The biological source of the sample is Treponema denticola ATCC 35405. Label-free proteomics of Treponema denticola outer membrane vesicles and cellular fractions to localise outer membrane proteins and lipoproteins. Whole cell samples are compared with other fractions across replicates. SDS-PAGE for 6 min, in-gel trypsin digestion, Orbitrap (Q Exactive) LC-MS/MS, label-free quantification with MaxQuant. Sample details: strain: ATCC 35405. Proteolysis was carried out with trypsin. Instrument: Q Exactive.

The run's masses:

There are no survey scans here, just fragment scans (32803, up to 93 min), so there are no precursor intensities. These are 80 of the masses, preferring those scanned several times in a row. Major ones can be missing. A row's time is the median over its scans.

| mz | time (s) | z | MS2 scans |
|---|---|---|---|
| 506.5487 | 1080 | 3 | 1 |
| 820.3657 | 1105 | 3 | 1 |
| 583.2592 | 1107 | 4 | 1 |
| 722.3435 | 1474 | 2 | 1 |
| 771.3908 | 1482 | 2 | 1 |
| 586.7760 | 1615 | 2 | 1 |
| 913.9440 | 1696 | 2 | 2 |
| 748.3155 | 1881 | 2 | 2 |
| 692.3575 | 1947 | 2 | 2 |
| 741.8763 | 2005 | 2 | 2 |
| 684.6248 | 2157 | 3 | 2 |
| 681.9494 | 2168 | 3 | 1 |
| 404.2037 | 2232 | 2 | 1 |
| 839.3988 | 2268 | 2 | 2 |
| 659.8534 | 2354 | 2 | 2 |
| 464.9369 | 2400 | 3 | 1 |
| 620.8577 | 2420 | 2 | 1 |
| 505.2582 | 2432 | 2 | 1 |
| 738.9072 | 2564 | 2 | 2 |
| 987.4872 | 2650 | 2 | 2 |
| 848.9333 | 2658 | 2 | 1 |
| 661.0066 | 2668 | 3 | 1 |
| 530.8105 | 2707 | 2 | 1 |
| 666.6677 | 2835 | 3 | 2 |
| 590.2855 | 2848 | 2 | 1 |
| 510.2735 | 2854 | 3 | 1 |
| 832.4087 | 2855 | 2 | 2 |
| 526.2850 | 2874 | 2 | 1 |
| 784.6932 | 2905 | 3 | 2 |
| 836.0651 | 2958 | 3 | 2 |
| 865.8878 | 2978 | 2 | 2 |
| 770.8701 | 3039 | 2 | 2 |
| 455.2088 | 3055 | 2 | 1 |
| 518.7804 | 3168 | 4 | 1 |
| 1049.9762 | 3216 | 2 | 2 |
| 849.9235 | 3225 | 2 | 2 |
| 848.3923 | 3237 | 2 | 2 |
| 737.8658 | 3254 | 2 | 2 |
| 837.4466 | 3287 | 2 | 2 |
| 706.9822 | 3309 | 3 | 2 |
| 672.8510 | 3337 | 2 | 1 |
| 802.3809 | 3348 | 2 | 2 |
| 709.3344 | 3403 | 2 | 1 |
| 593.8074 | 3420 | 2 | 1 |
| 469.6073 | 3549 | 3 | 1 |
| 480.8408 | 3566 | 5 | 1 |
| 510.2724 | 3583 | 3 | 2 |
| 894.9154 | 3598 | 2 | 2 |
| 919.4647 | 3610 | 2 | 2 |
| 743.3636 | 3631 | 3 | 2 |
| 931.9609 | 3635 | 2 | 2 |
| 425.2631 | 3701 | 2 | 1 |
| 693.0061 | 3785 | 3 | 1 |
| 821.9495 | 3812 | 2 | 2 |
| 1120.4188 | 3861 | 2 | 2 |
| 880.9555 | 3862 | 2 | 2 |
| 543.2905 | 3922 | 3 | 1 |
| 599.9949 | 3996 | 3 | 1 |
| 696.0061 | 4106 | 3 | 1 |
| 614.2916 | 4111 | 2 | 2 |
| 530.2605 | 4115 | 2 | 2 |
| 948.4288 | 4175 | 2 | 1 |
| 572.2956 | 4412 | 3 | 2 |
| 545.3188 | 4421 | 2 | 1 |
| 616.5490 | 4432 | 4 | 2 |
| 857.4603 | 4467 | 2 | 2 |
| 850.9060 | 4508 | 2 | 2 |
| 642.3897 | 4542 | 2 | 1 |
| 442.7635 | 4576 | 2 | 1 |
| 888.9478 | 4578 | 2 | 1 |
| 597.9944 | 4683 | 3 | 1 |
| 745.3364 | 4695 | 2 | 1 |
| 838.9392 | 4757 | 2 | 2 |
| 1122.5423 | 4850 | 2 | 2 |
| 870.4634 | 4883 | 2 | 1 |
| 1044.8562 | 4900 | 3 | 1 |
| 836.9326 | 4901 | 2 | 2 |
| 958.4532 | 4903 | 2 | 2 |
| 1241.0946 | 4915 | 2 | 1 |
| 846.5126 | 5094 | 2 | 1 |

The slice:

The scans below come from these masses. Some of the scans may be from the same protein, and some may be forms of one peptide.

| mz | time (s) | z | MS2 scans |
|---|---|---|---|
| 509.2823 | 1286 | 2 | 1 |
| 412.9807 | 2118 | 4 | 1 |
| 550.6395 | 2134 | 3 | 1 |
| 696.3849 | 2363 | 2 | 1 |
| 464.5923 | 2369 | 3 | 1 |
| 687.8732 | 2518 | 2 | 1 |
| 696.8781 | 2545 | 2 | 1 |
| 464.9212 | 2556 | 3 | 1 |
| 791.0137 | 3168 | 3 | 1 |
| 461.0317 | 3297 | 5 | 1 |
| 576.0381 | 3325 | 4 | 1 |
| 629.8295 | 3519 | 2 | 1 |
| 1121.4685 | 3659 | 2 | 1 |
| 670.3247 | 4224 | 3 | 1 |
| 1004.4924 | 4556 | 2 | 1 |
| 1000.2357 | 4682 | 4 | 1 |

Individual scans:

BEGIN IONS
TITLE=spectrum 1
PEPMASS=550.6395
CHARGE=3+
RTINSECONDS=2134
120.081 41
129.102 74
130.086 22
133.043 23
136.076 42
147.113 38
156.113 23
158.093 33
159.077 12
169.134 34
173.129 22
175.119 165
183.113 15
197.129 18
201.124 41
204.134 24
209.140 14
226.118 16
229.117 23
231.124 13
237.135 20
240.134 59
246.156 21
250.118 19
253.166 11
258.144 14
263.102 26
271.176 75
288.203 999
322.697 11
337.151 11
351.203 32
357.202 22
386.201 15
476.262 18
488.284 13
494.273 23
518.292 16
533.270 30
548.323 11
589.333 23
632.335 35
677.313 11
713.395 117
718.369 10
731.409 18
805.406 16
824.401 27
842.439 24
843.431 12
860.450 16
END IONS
Fragment ions:
  129.102 y1-H2O
  130.086 y1-NH3
  147.113 y1
  240.134 b2-H2O
  258.144 b2
  357.202 y7-H2O++
  476.262 b4-H2O
  494.273 b4
  518.292 y5
  632.335 y6
  713.395 y7-H2O
  731.409 y7
  842.439 y8-H2O
  860.450 y8
Putative peptide: EKHVPVVEVNGNTVK as its M+1 isotope (secure)

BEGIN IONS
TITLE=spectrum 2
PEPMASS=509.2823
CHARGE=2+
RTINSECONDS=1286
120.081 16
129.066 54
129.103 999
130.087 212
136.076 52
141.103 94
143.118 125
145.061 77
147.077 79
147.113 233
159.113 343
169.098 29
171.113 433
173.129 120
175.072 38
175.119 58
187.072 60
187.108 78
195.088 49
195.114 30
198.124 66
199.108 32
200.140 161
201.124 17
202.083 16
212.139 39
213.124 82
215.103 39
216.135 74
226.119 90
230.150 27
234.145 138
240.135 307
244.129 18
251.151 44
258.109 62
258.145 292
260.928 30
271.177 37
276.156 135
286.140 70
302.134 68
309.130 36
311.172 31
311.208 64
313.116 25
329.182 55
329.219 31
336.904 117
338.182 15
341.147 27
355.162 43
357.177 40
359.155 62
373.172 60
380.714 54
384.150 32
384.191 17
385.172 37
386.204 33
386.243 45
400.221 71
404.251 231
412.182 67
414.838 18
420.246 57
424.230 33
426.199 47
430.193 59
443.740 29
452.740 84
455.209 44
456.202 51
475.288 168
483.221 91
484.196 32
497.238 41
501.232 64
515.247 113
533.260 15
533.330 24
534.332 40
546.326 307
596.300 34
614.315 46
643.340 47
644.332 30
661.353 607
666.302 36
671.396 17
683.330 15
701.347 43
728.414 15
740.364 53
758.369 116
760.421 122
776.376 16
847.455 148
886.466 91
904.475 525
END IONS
Fragment ions:
  129.103 y1-H2O
  130.087 y1-NH3
  143.118 a2
  145.061 GS internal
  147.113 y1
  159.113 SV-CO internal
  169.098 SV-H2O internal
  171.113 b2
  187.072 DA internal
  187.108 SV internal
  200.140 AK internal
  215.103 VD internal
  226.119 GSV-H2O internal
  230.150 a3
  240.135 b3-H2O
  244.129 GSV internal
  258.109 DAA internal
  258.145 b3
  271.177 AAK internal
  276.156 y2
  286.140 VDA internal
  302.134 SVD internal
  311.172 AKE-H2O internal
  329.182 AKE internal
  357.177 VDAA internal
  359.155 GSVD internal
  373.172 SVDA internal
  380.714 y7++
  386.204 DAAK internal
  386.243 y3-H2O
  400.221 AAKE internal
  404.251 y3
  424.230 y8++
  443.740 y9-H2O++
  452.740 y9++
  475.288 y4
  546.326 y5
  596.300 b7-H2O
  614.315 b7
  643.340 y6-H2O
  644.332 y6-NH3
  661.353 y6
  760.421 y7
  847.455 y8
  886.466 y9-H2O
  904.475 y9
Putative peptide: IGSVDAAKEK (secure)

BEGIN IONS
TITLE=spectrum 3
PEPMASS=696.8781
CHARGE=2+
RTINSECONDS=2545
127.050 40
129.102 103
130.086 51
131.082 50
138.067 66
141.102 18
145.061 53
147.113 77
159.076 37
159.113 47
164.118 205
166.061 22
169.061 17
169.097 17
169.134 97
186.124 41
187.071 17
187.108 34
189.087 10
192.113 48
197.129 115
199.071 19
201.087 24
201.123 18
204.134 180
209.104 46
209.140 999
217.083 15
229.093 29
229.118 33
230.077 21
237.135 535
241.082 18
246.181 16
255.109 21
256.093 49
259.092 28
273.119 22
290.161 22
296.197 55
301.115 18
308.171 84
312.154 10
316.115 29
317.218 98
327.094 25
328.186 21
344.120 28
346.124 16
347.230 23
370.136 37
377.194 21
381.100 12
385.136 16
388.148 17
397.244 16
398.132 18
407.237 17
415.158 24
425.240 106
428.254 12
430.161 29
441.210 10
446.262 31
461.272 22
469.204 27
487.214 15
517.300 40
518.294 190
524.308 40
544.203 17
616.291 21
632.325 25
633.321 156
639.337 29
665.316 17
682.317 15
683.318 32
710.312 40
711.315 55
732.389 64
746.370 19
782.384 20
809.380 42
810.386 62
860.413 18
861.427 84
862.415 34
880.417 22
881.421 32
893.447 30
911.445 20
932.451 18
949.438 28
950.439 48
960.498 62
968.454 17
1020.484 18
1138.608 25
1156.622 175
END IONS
Fragment ions:
  129.102 y1-H2O
  130.086 y1-NH3
  147.113 y1
  169.134 VP-CO internal
  197.129 VP internal
  201.123 TV internal
  209.140 a2
  229.118 VE internal
  237.135 b2
  246.181 y2
  255.109 GNT-H2O internal
  273.119 GNT internal
  296.197 VPV internal
  328.186 VVE internal
  347.230 y3
  388.148 N[Deamidated]GNT internal
  425.240 PVVE internal
  461.272 y4
  518.294 y5
  524.308 PVVEV internal
  616.291 y6-NH3
  633.321 y6
  639.337 PVVEVN[Deamidated] internal
  732.389 y7
  861.427 y8
  960.498 y9
  1138.608 y11-H2O
  1156.622 y11
Putative peptide: HVPVVEVN[Deamidated]GNTVK (secure)

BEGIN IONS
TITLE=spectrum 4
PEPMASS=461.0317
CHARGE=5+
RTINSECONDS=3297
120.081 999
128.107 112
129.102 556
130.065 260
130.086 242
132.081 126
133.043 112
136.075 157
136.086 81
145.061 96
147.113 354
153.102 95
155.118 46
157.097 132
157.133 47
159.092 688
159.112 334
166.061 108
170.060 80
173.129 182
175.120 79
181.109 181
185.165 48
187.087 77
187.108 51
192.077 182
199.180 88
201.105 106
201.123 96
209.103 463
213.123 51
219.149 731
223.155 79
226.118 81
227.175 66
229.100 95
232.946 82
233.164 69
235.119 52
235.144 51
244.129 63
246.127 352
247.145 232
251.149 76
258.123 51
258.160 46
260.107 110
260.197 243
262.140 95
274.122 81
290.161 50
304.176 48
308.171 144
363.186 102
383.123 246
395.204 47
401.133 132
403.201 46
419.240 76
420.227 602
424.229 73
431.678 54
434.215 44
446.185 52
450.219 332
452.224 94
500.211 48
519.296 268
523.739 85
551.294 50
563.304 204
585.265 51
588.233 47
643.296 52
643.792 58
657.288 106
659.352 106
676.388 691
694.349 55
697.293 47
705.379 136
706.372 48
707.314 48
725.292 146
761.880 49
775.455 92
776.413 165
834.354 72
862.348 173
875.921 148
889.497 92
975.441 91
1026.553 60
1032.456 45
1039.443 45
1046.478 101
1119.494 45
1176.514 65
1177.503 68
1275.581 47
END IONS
Fragment ions:
  129.102 a2
  130.086 y1-NH3
  133.043 immonium C(cam)
  147.113 y1
  157.097 b2
  159.092 immonium W
  226.118 b3-H2O
  244.129 b3
  260.197 y2
  308.171 VAH internal
  395.204 SVAH internal
  403.201 y3-NH3
  420.227 y3
  446.185 WVC[Carbamidomethyl] internal
  519.296 y4
  551.294 b6
  588.233 PMTEE internal
  705.379 y5
  725.292 PMTEEH internal
  761.880 y12++
  776.413 y6
  875.921 y14++
  889.497 y7
  1026.553 y8
  1275.581 b12
Putative peptide: VGSVAHPMTEEHHIAWVC[Carbamidomethyl]LK (secure)

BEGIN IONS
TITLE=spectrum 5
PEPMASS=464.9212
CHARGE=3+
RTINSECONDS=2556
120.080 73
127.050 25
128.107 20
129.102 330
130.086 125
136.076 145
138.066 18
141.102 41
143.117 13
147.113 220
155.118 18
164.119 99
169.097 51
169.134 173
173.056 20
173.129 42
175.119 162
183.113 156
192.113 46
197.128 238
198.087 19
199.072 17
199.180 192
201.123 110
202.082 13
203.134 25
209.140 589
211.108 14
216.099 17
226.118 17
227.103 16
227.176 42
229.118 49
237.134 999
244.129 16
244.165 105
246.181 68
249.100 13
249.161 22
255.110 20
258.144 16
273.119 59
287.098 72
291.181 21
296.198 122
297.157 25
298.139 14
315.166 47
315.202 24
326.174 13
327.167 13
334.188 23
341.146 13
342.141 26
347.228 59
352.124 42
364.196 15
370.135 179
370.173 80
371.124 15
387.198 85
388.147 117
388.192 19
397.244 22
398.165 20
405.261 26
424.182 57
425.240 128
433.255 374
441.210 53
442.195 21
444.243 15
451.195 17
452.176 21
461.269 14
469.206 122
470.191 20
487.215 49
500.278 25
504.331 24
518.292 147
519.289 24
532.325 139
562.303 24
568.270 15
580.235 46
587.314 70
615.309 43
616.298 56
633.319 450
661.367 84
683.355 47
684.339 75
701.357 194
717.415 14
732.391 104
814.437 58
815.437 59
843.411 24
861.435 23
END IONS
Same neutral mass as scan 3, at another charge and at about the same time. Shared peaks include that scan's y1, y2, y3, y4, y5, y6, y7 and y8.
Fragment ions:
  129.102 y1-H2O
  130.086 y1-NH3
  147.113 y1
  169.134 VP-CO internal
  173.056 N[Deamidated]G internal
  173.129 TV-CO internal
  183.113 TV-H2O internal
  197.128 VP internal
  198.087 NT-H2O internal
  201.123 TV internal
  209.140 a2
  211.108 VE-H2O internal
  216.099 NT internal
  229.118 VE internal
  237.134 b2
  246.181 y2
  255.110 GNT-H2O internal
  273.119 GNT internal
  287.098 N[Deamidated]GN internal
  296.198 VPV internal
  297.157 NTV-H2O internal
  315.166 NTV internal
  334.188 b3
  347.228 y3
  388.147 N[Deamidated]GNT internal
  405.261 a4
  425.240 PVVE internal
  433.255 b4
  444.243 y4-NH3
  461.269 y4
  500.278 y5-H2O
  504.331 a5
  518.292 y5
  532.325 b5
  615.309 y6-H2O
  616.298 y6-NH3
  633.319 y6
  661.367 b6
  732.391 y7
  861.435 y8
Putative peptide: HVPVVEVN[Deamidated]GNTVK (secure)

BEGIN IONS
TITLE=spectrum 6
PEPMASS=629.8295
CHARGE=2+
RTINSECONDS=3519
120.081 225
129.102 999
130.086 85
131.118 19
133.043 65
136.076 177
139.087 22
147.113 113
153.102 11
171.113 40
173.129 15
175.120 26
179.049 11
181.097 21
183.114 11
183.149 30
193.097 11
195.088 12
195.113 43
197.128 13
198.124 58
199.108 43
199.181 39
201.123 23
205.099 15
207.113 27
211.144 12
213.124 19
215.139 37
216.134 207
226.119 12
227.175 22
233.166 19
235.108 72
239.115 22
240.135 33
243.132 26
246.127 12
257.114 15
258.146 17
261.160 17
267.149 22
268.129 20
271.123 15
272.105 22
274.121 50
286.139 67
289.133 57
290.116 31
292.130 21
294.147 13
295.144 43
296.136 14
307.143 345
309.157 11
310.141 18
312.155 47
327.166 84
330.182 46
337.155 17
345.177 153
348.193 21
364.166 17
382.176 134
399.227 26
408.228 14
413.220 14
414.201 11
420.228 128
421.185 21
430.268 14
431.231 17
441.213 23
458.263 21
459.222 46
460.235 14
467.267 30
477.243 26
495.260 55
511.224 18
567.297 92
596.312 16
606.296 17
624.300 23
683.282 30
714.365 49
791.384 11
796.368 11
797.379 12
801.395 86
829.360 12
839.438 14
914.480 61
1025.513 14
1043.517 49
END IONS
Fragment ions:
  120.081 immonium F
  129.102 y1-H2O
  130.086 y1-NH3
  133.043 immonium C(cam)
  147.113 y1
  198.124 b2-H2O
  199.108 b2-NH3
  216.134 b2
  289.133 y2-H2O
  290.116 y2-NH3
  307.143 y2
  327.166 b3-H2O
  330.182 ISF-H2O internal
  345.177 b3
  348.193 ISF internal
  364.166 SFF-H2O internal
  382.176 SFF internal
  408.228 FFL internal
  420.228 y3
  430.268 a4
  458.263 b4
  495.260 ISFF internal
  567.297 y4
  714.365 y5
  801.395 y6
  839.438 b7
  914.480 y7
  1025.513 y8-H2O
  1043.517 y8
Putative peptide: SKEISFFLC[Carbamidomethyl]K (secure)

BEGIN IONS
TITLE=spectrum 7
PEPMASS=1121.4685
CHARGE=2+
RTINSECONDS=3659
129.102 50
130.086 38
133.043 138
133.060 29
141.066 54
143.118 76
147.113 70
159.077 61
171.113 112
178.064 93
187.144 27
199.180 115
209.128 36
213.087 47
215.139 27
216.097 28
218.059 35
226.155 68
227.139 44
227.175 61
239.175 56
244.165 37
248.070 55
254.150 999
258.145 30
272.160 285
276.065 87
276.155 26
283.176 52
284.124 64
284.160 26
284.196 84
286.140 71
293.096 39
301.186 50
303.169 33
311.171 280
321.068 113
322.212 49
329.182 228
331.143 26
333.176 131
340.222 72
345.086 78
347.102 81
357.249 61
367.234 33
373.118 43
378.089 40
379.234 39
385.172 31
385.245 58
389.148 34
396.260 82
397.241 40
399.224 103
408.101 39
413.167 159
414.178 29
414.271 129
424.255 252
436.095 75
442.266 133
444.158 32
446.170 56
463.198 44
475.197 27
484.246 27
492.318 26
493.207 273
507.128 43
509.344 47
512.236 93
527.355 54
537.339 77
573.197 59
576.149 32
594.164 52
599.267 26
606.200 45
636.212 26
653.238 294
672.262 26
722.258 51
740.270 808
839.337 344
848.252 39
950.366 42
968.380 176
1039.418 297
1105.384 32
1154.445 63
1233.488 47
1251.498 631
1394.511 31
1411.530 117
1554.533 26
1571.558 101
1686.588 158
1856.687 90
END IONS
Fragment ions:
  129.102 y1-H2O
  130.086 y1-NH3
  133.043 immonium C(cam)
  141.066 b2-H2O
  143.118 IG-CO internal
  147.113 y1
  159.077 b2
  171.113 IG internal
  187.144 TI-CO internal
  199.180 II-CO internal
  213.087 PD internal
  215.139 TI internal
  218.059 C[Carbamidomethyl]G internal
  227.175 II internal
  244.165 a3
  248.070 SC[Carbamidomethyl] internal
  254.150 b3-H2O
  258.145 y2-H2O
  272.160 b3
  276.065 DC[Carbamidomethyl] internal
  276.155 y2
  284.124 PDA internal
  284.196 IIG internal
  286.140 GID internal
  321.068 C[Carbamidomethyl]C[Carbamidomethyl] internal
  333.176 y3
  347.102 C[Carbamidomethyl]GE internal
  357.249 a4
  367.234 b4-H2O
  373.118 C[Carbamidomethyl]PD internal
  378.089 C[Carbamidomethyl]C[Carbamidomethyl]G internal
  385.245 b4
  389.148 IDC[Carbamidomethyl] internal
  399.224 IGID internal
  408.101 SC[Carbamidomethyl]C[Carbamidomethyl] internal
  413.167 PDAE internal
  414.271 a5
  424.255 b5-H2O
  436.095 DC[Carbamidomethyl]C[Carbamidomethyl] internal
  442.266 b5
  444.158 C[Carbamidomethyl]PDA internal
  446.170 GIDC[Carbamidomethyl] internal
  475.197 y4-H2O
  493.207 y4
  507.128 C[Carbamidomethyl]C[Carbamidomethyl]GE internal
  512.236 PDAEV internal
  537.339 b6-H2O
  599.267 PDAEVS internal
  636.212 y5-NH3
  653.238 y5
  722.258 y6-H2O
  740.270 y6
  839.337 y7
  950.366 y8-H2O
  968.380 y8
  1039.418 y9
  1154.445 y10
  1233.488 y11-H2O
  1251.498 y11
  1394.511 y12-NH3
  1411.530 y12
  1554.533 y13-NH3
  1571.558 y13
  1686.588 y14
  1856.687 y16
Putative peptide: GTIIGIDC[Carbamidomethyl]C[Carbamidomethyl]PDAEVSC[Carbamidomethyl]C[Carbamidomethyl]GEK as its M+1 isotope (secure)

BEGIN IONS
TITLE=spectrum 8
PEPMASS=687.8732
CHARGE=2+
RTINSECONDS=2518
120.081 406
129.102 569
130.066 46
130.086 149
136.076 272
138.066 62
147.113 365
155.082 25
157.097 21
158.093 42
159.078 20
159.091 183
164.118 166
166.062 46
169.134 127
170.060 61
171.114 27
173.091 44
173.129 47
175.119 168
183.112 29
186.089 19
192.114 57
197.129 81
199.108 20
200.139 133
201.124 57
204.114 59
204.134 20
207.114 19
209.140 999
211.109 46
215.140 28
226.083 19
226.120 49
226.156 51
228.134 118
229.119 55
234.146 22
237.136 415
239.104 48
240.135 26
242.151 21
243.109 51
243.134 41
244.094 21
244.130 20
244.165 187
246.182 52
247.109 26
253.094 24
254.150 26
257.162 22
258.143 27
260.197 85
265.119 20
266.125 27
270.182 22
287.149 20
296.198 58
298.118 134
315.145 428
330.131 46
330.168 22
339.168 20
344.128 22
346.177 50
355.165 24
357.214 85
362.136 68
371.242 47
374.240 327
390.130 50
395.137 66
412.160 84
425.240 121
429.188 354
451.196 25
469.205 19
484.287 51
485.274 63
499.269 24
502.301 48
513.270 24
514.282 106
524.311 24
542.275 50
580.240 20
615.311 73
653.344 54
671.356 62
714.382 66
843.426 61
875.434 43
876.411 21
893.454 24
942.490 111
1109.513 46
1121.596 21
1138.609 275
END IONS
Fragment ions:
  129.102 y1-H2O
  130.086 y1-NH3
  147.113 y1
  209.140 a2
  237.136 b2
  246.182 y2
  296.198 VPV internal
  425.240 PVVE internal
  524.311 PVVEV internal
  615.311 y6
  714.382 y7
  843.426 y8
  942.490 y9
  1121.596 y11-NH3
  1138.609 y11
Putative peptide: HVPVVEVN[Ammonia-loss]GNTVK (outside chance); or HVPVVEVNGN[Ammonia-loss]TVK (outside chance)
Same sequence; the site is what is uncertain.

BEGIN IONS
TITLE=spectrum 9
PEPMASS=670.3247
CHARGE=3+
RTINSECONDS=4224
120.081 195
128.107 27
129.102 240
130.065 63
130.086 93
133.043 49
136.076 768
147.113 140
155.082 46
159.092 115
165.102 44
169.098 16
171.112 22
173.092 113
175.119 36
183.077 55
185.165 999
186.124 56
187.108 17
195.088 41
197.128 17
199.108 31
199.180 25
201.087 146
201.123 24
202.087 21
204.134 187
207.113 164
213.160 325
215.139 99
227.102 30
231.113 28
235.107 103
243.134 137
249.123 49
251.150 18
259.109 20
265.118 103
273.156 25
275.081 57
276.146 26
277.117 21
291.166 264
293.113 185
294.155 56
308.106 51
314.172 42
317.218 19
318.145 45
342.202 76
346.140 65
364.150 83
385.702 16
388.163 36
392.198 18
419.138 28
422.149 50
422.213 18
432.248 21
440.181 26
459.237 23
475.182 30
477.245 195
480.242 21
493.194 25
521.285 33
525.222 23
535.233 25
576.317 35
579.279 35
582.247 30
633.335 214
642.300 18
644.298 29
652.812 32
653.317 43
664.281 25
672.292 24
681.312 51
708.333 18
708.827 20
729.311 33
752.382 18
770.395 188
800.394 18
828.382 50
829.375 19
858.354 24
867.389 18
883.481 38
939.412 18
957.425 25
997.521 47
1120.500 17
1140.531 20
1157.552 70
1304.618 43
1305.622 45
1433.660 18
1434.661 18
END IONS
Fragment ions:
  120.081 immonium F
  129.102 y1-H2O
  130.086 y1-NH3
  133.043 immonium C(cam)
  136.076 immonium Y
  147.113 y1
  159.092 immonium W
  173.092 EA-CO internal
  183.077 EA-H2O internal
  185.165 a2
  186.124 y2-H2O
  187.108 y2-NH3
  195.088 HG internal
  201.087 EA internal
  204.134 y2
  207.113 AY-CO internal
  213.160 b2
  215.139 IE-CO internal
  235.107 AY internal
  243.134 IE internal
  249.123 EF-CO internal
  251.150 LH internal
  259.109 EF-H2O internal
  265.118 YE-CO internal
  273.156 y3-H2O
  275.081 C[Carbamidomethyl]N internal
  277.117 EF internal
  291.166 y3
  293.113 YE internal
  294.155 HGV internal
  308.106 FC[Carbamidomethyl] internal
  314.172 IEA internal
  342.202 b3
  346.140 EAY-H2O internal
  364.150 EAY internal
  385.702 y7++
  388.163 C[Carbamidomethyl]NL internal
  422.149 FC[Carbamidomethyl]N internal
  422.213 NLHG internal
  440.181 YEF internal
  459.237 y4-H2O
  477.245 y4
  493.194 EAYE internal
  525.222 C[Carbamidomethyl]NLH internal
  535.233 FC[Carbamidomethyl]NL internal
  576.317 y5
  579.279 y10++
  633.335 y6
  644.298 y11-NH3++
  652.812 y11++
  653.317 y11++ isotope
  752.382 y7-H2O
  770.395 y7
  883.481 y8
  997.521 y9
  1140.531 y10-NH3
  1157.552 y10
  1304.618 y11
  1305.622 y11 isotope
  1433.660 b12
  1434.661 b12 isotope
Putative peptide: VIEAYEFC[Carbamidomethyl]NLHGVWSGK (secure)

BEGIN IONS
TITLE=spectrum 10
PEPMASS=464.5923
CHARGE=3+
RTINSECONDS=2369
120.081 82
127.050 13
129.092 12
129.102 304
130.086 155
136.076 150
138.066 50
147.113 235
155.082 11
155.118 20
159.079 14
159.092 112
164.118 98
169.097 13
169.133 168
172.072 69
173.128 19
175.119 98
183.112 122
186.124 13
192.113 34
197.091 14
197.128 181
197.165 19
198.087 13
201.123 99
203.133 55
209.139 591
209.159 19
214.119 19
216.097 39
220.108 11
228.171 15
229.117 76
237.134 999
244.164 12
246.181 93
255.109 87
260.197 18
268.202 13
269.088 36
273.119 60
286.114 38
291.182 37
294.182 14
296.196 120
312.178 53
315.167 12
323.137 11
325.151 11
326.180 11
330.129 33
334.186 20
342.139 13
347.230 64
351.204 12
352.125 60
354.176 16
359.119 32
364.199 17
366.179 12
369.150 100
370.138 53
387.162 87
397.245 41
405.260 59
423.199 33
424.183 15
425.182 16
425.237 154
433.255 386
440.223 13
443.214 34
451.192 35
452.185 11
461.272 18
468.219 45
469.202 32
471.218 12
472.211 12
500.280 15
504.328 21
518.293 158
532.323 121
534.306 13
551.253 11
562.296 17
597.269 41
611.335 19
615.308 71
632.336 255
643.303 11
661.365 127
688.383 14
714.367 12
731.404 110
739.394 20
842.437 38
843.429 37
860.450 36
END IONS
Against scan 3, this peptide measures about 0.99 Da lighter. The peaks in common include that scan's b2, y1, y2, y3, y4 and y5. Moved by the same mass: that scan's y6 to 632.336, y7 to 731.404, y8 to 860.450.
Fragment ions:
  129.102 y1-H2O
  130.086 y1-NH3
  147.113 y1
  169.133 VP-CO internal
  172.072 NG internal
  173.128 TV-CO internal
  183.112 TV-H2O internal
  186.124 VN-CO internal
  197.128 VP internal
  198.087 NT-H2O internal
  201.123 TV internal
  209.139 a2
  214.119 VN internal
  216.097 NT internal
  228.171 y2-H2O
  229.117 VE internal
  237.134 b2
  246.181 y2
  255.109 GNT-H2O internal
  273.119 GNT internal
  286.114 NGN internal
  296.196 VPV internal
  315.167 NTV internal
  334.186 b3
  347.230 y3
  387.162 NGNT internal
  405.260 a4
  425.237 PVVE internal
  433.255 b4
  461.272 y4
  500.280 y5-H2O
  504.328 a5
  518.293 y5
  532.323 b5
  615.308 y6-NH3
  632.336 y6
  661.365 b6
  731.404 y7
  842.437 y8-H2O
  860.450 y8
Putative peptide: HVPVVEVNGNTVK (secure)

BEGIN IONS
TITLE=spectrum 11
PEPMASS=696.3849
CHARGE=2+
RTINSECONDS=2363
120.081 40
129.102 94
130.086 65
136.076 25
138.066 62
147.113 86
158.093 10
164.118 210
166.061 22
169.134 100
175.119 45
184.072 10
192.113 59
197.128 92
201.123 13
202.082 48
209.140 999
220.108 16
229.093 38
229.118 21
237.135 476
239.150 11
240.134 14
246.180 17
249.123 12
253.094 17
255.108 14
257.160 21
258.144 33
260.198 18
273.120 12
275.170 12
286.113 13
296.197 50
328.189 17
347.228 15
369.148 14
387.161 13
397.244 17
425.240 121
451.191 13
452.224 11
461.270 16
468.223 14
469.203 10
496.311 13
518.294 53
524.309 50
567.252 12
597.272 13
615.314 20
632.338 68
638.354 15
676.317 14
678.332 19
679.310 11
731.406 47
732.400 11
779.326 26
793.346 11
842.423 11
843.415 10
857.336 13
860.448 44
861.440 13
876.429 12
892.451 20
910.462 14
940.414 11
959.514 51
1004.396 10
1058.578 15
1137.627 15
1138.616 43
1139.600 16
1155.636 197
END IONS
Same neutral mass as scan 10, at another charge and at about the same time. Recurring here: scan 10's y1, y2, y3, y4, y5, y6, y7 and y8.
Fragment ions:
  129.102 y1-H2O
  130.086 y1-NH3
  147.113 y1
  169.134 VP-CO internal
  197.128 VP internal
  201.123 TV internal
  209.140 a2
  229.118 VE internal
  237.135 b2
  246.180 y2
  255.108 GNT-H2O internal
  273.120 GNT internal
  286.113 NGN internal
  296.197 VPV internal
  328.189 VVE internal
  347.228 y3
  387.161 NGNT internal
  425.240 PVVE internal
  461.270 y4
  518.294 y5
  524.309 PVVEV internal
  615.314 y6-NH3
  632.338 y6
  638.354 PVVEVN internal
  731.406 y7
  843.415 y8-NH3
  860.448 y8
  959.514 y9
  1058.578 y10
  1137.627 y11-H2O
  1138.616 y11-NH3
  1155.636 y11
Putative peptide: HVPVVEVNGNTVK (secure)

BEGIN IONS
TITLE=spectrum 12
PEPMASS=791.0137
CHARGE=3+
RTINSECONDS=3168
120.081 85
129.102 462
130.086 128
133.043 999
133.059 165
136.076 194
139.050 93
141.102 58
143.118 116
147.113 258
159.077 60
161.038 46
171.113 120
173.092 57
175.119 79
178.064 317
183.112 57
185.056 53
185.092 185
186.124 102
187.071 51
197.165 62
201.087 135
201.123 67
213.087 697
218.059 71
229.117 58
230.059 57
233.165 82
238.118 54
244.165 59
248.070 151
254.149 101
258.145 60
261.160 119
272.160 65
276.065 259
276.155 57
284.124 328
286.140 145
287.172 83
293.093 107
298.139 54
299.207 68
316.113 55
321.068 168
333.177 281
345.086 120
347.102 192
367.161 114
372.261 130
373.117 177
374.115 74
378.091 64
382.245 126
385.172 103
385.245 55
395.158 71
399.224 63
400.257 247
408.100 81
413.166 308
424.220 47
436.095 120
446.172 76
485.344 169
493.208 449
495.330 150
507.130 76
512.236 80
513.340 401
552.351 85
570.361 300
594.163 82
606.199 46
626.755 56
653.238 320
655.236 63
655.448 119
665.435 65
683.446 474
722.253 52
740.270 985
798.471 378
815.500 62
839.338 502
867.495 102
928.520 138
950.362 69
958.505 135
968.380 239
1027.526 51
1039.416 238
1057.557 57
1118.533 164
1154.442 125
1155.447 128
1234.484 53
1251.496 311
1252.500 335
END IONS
Fragment ions:
  129.102 y1-H2O
  130.086 y1-NH3
  133.043 immonium C(cam)
  143.118 IG-CO internal
  147.113 y1
  159.077 GT internal
  171.113 IG internal
  173.092 AE-CO internal
  185.092 PD-CO internal
  186.124 b2
  187.071 DA internal
  201.087 AE internal
  201.123 ID-CO internal
  213.087 PD internal
  218.059 C[Carbamidomethyl]G internal
  229.117 ID internal
  230.059 SC[Carbamidomethyl]-H2O internal
  248.070 SC[Carbamidomethyl] internal
  254.149 GTI-H2O internal
  258.145 y2-H2O
  272.160 GTI internal
  276.065 DC[Carbamidomethyl] internal
  276.155 y2
  284.124 PDA internal
  286.140 GID internal
  287.172 b3
  316.113 DAE internal
  321.068 C[Carbamidomethyl]C[Carbamidomethyl] internal
  333.177 y3
  347.102 C[Carbamidomethyl]GE internal
  372.261 a4
  373.117 C[Carbamidomethyl]PD internal
  378.091 C[Carbamidomethyl]C[Carbamidomethyl]G internal
  382.245 b4-H2O
  385.245 GTII internal
  399.224 IGID internal
  400.257 b4
  408.100 SC[Carbamidomethyl]C[Carbamidomethyl] internal
  413.166 PDAE internal
  436.095 DC[Carbamidomethyl]C[Carbamidomethyl] internal
  446.172 GIDC[Carbamidomethyl] internal
  485.344 a5
  493.208 y4
  495.330 b5-H2O
  507.130 C[Carbamidomethyl]C[Carbamidomethyl]GE internal
  512.236 PDAEV internal
  513.340 b5
  552.351 b6-H2O
  570.361 b6
  653.238 y5
  655.448 a7
  665.435 b7-H2O
  683.446 b7
  722.253 y6-H2O
  740.270 y6
  798.471 b8
  839.338 y7
  950.362 y8-H2O
  958.505 b9
  968.380 y8
  1039.416 y9
  1118.533 b10
  1154.442 y10
  1155.447 y10 isotope
  1251.496 y11
  1252.500 y11 isotope
Putative peptide: KGTIIGIDC[Carbamidomethyl]C[Carbamidomethyl]PDAEVSC[Carbamidomethyl]C[Carbamidomethyl]GEK as its M+2 isotope (secure)

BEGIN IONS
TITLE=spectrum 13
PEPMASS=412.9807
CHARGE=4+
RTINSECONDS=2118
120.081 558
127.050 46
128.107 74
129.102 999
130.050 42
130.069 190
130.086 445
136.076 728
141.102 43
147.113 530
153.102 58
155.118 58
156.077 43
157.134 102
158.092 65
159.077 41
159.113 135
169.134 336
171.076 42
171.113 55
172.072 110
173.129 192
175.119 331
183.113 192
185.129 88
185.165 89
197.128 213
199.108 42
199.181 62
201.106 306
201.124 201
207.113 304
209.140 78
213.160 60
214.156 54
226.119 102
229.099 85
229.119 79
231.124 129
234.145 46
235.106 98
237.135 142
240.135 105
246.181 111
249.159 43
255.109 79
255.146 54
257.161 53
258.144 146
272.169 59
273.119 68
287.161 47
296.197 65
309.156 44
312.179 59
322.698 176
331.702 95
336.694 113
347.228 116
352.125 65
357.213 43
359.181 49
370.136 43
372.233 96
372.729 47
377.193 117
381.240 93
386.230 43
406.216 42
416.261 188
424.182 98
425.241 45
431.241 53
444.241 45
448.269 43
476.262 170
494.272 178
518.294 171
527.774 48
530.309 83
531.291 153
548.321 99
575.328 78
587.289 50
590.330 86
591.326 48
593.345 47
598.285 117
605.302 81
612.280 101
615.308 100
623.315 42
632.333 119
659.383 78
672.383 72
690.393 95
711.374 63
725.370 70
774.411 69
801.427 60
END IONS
Relative to scan 11, this peptide measures about 257.14 Da heavier. Recurring here: scan 11's y1, y2, y3, y5 and y6. Shifted by that mass: that scan's b2 to 494.272 (b4 here).
Fragment ions:
  129.102 y1-H2O
  130.086 y1-NH3
  147.113 y1
  240.135 b2-H2O
  246.181 y2
  255.109 GNT-H2O internal
  258.144 b2
  273.119 GNT internal
  287.161 b5-H2O++
  296.197 VPV internal
  336.694 b6-H2O++
  347.228 y3
  377.193 b3-H2O
  386.230 b7-H2O++
  425.241 PVVE internal
  444.241 y4-NH3
  476.262 b4-H2O
  494.272 b4
  518.294 y5
  591.326 b5
  615.308 y6-NH3
  632.333 y6
  672.383 b6-H2O
  690.393 b6
Putative peptide: EKHVPVVEVNGNTVK (secure)

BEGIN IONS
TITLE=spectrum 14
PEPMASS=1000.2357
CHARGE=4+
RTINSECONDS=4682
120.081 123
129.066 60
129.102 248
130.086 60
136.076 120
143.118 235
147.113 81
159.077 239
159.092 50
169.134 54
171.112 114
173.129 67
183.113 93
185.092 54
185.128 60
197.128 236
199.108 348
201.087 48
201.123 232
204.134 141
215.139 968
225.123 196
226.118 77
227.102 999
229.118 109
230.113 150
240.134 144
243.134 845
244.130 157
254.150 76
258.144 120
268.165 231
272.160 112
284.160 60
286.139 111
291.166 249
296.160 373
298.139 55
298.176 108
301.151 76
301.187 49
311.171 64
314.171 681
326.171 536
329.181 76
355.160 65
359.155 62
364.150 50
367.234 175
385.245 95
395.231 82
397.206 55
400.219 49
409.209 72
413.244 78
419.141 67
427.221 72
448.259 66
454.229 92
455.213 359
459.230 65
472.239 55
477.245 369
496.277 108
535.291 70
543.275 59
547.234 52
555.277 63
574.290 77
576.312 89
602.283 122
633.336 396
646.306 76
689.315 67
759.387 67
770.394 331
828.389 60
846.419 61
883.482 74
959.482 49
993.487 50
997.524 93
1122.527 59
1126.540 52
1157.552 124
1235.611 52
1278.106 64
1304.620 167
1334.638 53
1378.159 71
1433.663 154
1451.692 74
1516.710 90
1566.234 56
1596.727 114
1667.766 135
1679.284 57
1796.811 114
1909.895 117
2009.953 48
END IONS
Against scan 9, this peptide measures about 1988.96 Da heavier. Recurring here: scan 9's y4, y5, y6, y7, y8, y9, y10 and y11.
Fragment ions:
  120.081 immonium F
  129.066 GA internal
  129.102 y1-H2O
  130.086 y1-NH3
  136.076 immonium Y
  143.118 AV-CO internal
  147.113 y1
  159.077 TG internal
  159.092 immonium W
  171.112 AV internal
  173.129 VT-CO internal
  183.113 VT-H2O internal
  185.128 LA internal
  199.108 PE-CO internal
  201.087 EA internal
  201.123 VT internal
  204.134 y2
  215.139 a2
  225.123 b2-H2O
  226.118 GAP internal
  227.102 PE internal
  229.118 EV internal
  230.113 TGA internal
  240.134 VTG-H2O internal
  243.134 b2
  244.130 DK internal
  254.150 AVT-H2O internal
  258.144 VTG internal
  272.160 AVT internal
  291.166 y3
  296.160 b3-H2O
  298.139 APE internal
  314.171 b3
  326.171 PEV internal
  329.181 AVTG internal
  355.160 GAPE internal
  359.155 DDK internal
  364.150 EFS internal
  385.245 a4
  395.231 b4-H2O
  397.206 APEV internal
  413.244 b4
  419.141 TSDD internal
  455.213 PEVE internal
  459.230 y4-H2O
  477.245 y4
  496.277 b5-H2O
  576.312 y5
  602.283 PEVEF internal
  633.336 y6
  689.315 PEVEFS internal
  770.394 y7
  883.482 y8
  997.524 y9
  1122.527 b30+++
  1126.540 y19++
  1157.552 y10
  1278.106 y22++
  1304.620 y11
  1334.638 y23++
  1378.159 y24++
  1433.663 y12
  1451.692 y25++
  1596.727 y13
  1667.766 y14
  1796.811 y15
  1909.895 y16
Putative peptide: ELAVTGAPEVEFSLTSDDKVIEAYEFC[Carbamidomethyl]NLHGVWSGK (secure)

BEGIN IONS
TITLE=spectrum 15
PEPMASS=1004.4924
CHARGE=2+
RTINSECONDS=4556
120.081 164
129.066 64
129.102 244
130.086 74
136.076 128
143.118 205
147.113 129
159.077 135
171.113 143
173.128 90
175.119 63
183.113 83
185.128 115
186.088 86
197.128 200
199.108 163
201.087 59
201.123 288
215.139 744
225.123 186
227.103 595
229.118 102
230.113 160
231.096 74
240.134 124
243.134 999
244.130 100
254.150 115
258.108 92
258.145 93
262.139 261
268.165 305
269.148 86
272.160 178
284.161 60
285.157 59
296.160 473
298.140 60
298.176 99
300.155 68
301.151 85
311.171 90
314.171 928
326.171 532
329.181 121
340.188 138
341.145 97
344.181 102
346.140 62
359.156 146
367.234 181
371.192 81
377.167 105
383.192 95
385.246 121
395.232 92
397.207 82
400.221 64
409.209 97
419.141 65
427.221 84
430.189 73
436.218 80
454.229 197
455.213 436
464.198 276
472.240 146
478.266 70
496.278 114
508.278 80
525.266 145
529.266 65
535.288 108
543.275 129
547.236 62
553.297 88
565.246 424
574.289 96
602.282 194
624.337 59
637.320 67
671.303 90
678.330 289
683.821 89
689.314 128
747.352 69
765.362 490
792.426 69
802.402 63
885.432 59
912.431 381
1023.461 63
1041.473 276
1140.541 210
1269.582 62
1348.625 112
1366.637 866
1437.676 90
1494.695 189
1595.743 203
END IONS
Against scan 14, this peptide measures about 1989.94 Da lighter. Recurring here: scan 14's b2, b3 and y1.
Fragment ions:
  120.081 immonium F
  129.066 GA internal
  129.102 y1-H2O
  130.086 y1-NH3
  143.118 AV-CO internal
  147.113 y1
  159.077 TG internal
  171.113 AV internal
  173.128 VT-CO internal
  183.113 VT-H2O internal
  185.128 LA internal
  199.108 PE-CO internal
  201.123 VT internal
  215.139 a2
  225.123 b2-H2O
  227.103 PE internal
  229.118 EV internal
  230.113 TGA internal
  240.134 VTG-H2O internal
  243.134 b2
  244.130 y2-H2O
  254.150 AVT-H2O internal
  258.145 VTG internal
  262.139 y2
  272.160 AVT internal
  296.160 b3-H2O
  298.140 APE internal
  314.171 b3
  326.171 PEV internal
  329.181 AVTG internal
  359.156 y3-H2O
  377.167 y3
  385.246 LAVT internal
  395.232 b4-H2O
  397.207 APEV internal
  419.141 TSDD internal
  455.213 PEVE internal
  464.198 y4
  496.278 b5-H2O
  547.236 y5-H2O
  553.297 b6-H2O
  565.246 y5
  602.282 PEVEF internal
  624.337 b7-H2O
  678.330 y6
  683.821 y12++
  689.314 PEVEFS internal
  747.352 y7-H2O
  765.362 y7
  912.431 y8
  1023.461 y9-H2O
  1041.473 y9
  1140.541 y10
  1269.582 y11
  1348.625 y12-H2O
  1366.637 y12
  1437.676 y13
  1494.695 y14
  1595.743 y15
Putative peptide: ELAVTGAPEVEFSLTSDDK (secure)

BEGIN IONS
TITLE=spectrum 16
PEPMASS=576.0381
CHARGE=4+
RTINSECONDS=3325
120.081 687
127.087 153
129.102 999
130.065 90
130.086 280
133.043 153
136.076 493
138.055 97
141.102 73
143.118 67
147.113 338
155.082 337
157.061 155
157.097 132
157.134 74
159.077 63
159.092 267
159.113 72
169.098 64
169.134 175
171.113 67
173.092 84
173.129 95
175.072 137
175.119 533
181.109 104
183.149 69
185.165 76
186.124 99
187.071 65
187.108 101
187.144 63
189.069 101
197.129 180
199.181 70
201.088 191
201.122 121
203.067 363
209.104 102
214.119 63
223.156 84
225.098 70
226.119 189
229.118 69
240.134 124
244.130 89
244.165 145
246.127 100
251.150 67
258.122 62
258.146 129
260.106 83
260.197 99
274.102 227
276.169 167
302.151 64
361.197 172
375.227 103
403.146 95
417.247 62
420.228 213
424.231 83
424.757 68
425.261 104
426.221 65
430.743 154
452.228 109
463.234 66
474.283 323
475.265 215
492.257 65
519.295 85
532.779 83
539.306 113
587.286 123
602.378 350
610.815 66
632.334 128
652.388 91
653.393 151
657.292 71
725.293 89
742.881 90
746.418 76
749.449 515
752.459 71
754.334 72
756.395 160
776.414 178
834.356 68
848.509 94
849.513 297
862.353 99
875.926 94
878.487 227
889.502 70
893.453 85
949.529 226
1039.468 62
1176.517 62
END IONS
Same neutral mass as scan 4, in a different charge state and at about the same time. Shared peaks include scan 4's b3, y1, y2, y3, y4, y6, y7 and y14++.
Fragment ions:
  129.102 a2
  130.086 y1-NH3
  133.043 immonium C(cam)
  147.113 y1
  157.097 b2
  159.092 immonium W
  226.119 b3-H2O
  240.134 SVA-H2O internal
  244.130 b3
  258.146 SVA internal
  260.197 y2
  420.228 y3
  519.295 y4
  725.293 PMTEEH internal
  776.414 y6
  875.926 y14++
  889.502 y7
Putative peptide: VGSVAHPMTEEHHIAWVC[Carbamidomethyl]LK (probable)

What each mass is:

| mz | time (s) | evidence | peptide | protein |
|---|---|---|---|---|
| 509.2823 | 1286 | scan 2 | IGSVDAAKEK | Desulfoferrodoxin/neelaredoxin (Q73LV8) |
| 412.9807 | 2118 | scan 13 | EKHVPVVEVNGNTVK | Desulfoferrodoxin/neelaredoxin (Q73LV8) |
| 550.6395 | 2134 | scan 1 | EKHVPVVEVNGNTVK as its M+1 isotope | Desulfoferrodoxin/neelaredoxin (Q73LV8) |
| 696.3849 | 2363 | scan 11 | HVPVVEVNGNTVK | Desulfoferrodoxin/neelaredoxin (Q73LV8) |
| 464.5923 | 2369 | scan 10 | HVPVVEVNGNTVK | Desulfoferrodoxin/neelaredoxin (Q73LV8) |
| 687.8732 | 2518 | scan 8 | HVPVVEVN[Ammonia-loss]GNTVK (only a guess) | Desulfoferrodoxin/neelaredoxin (Q73LV8), if the peptide is right |
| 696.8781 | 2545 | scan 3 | HVPVVEVN[Deamidated]GNTVK | Desulfoferrodoxin/neelaredoxin (Q73LV8) |
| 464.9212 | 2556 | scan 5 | HVPVVEVN[Deamidated]GNTVK | Desulfoferrodoxin/neelaredoxin (Q73LV8) |
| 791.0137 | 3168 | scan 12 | KGTIIGIDC[Carbamidomethyl]C[Carbamidomethyl]PDAEVSC[Carbamidomethyl]C[Carbamidomethyl]GEK as its M+2 isotope | Desulfoferrodoxin/neelaredoxin (Q73LV8) |
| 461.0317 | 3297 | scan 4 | VGSVAHPMTEEHHIAWVC[Carbamidomethyl]LK | Desulfoferrodoxin/neelaredoxin (Q73LV8) |
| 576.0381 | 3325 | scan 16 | VGSVAHPMTEEHHIAWVC[Carbamidomethyl]LK | Desulfoferrodoxin/neelaredoxin (Q73LV8) |
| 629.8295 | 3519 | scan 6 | SKEISFFLC[Carbamidomethyl]K | Desulfoferrodoxin/neelaredoxin (Q73LV8) |
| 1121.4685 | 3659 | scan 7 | GTIIGIDC[Carbamidomethyl]C[Carbamidomethyl]PDAEVSC[Carbamidomethyl]C[Carbamidomethyl]GEK as its M+1 isotope | Desulfoferrodoxin/neelaredoxin (Q73LV8) |
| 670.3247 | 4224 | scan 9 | VIEAYEFC[Carbamidomethyl]NLHGVWSGK | Desulfoferrodoxin/neelaredoxin (Q73LV8) |
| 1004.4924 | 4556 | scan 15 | ELAVTGAPEVEFSLTSDDK | Desulfoferrodoxin/neelaredoxin (Q73LV8) |
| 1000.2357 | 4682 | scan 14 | ELAVTGAPEVEFSLTSDDKVIEAYEFC[Carbamidomethyl]NLHGVWSGK | Desulfoferrodoxin/neelaredoxin (Q73LV8) |

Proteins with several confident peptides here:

- Scans 1, 2, 3, 4, 5, 6, 7, 9, 10, 11, 12, 13, 14, 15 and 16: 10 peptides of Desulfoferrodoxin/neelaredoxin (TDE_1754, Q73LV8). These scans cover residues 2-11, 14-34, 40-62, 65-84 and 93-128 of its 128 residues. Scan 8 may belong here too.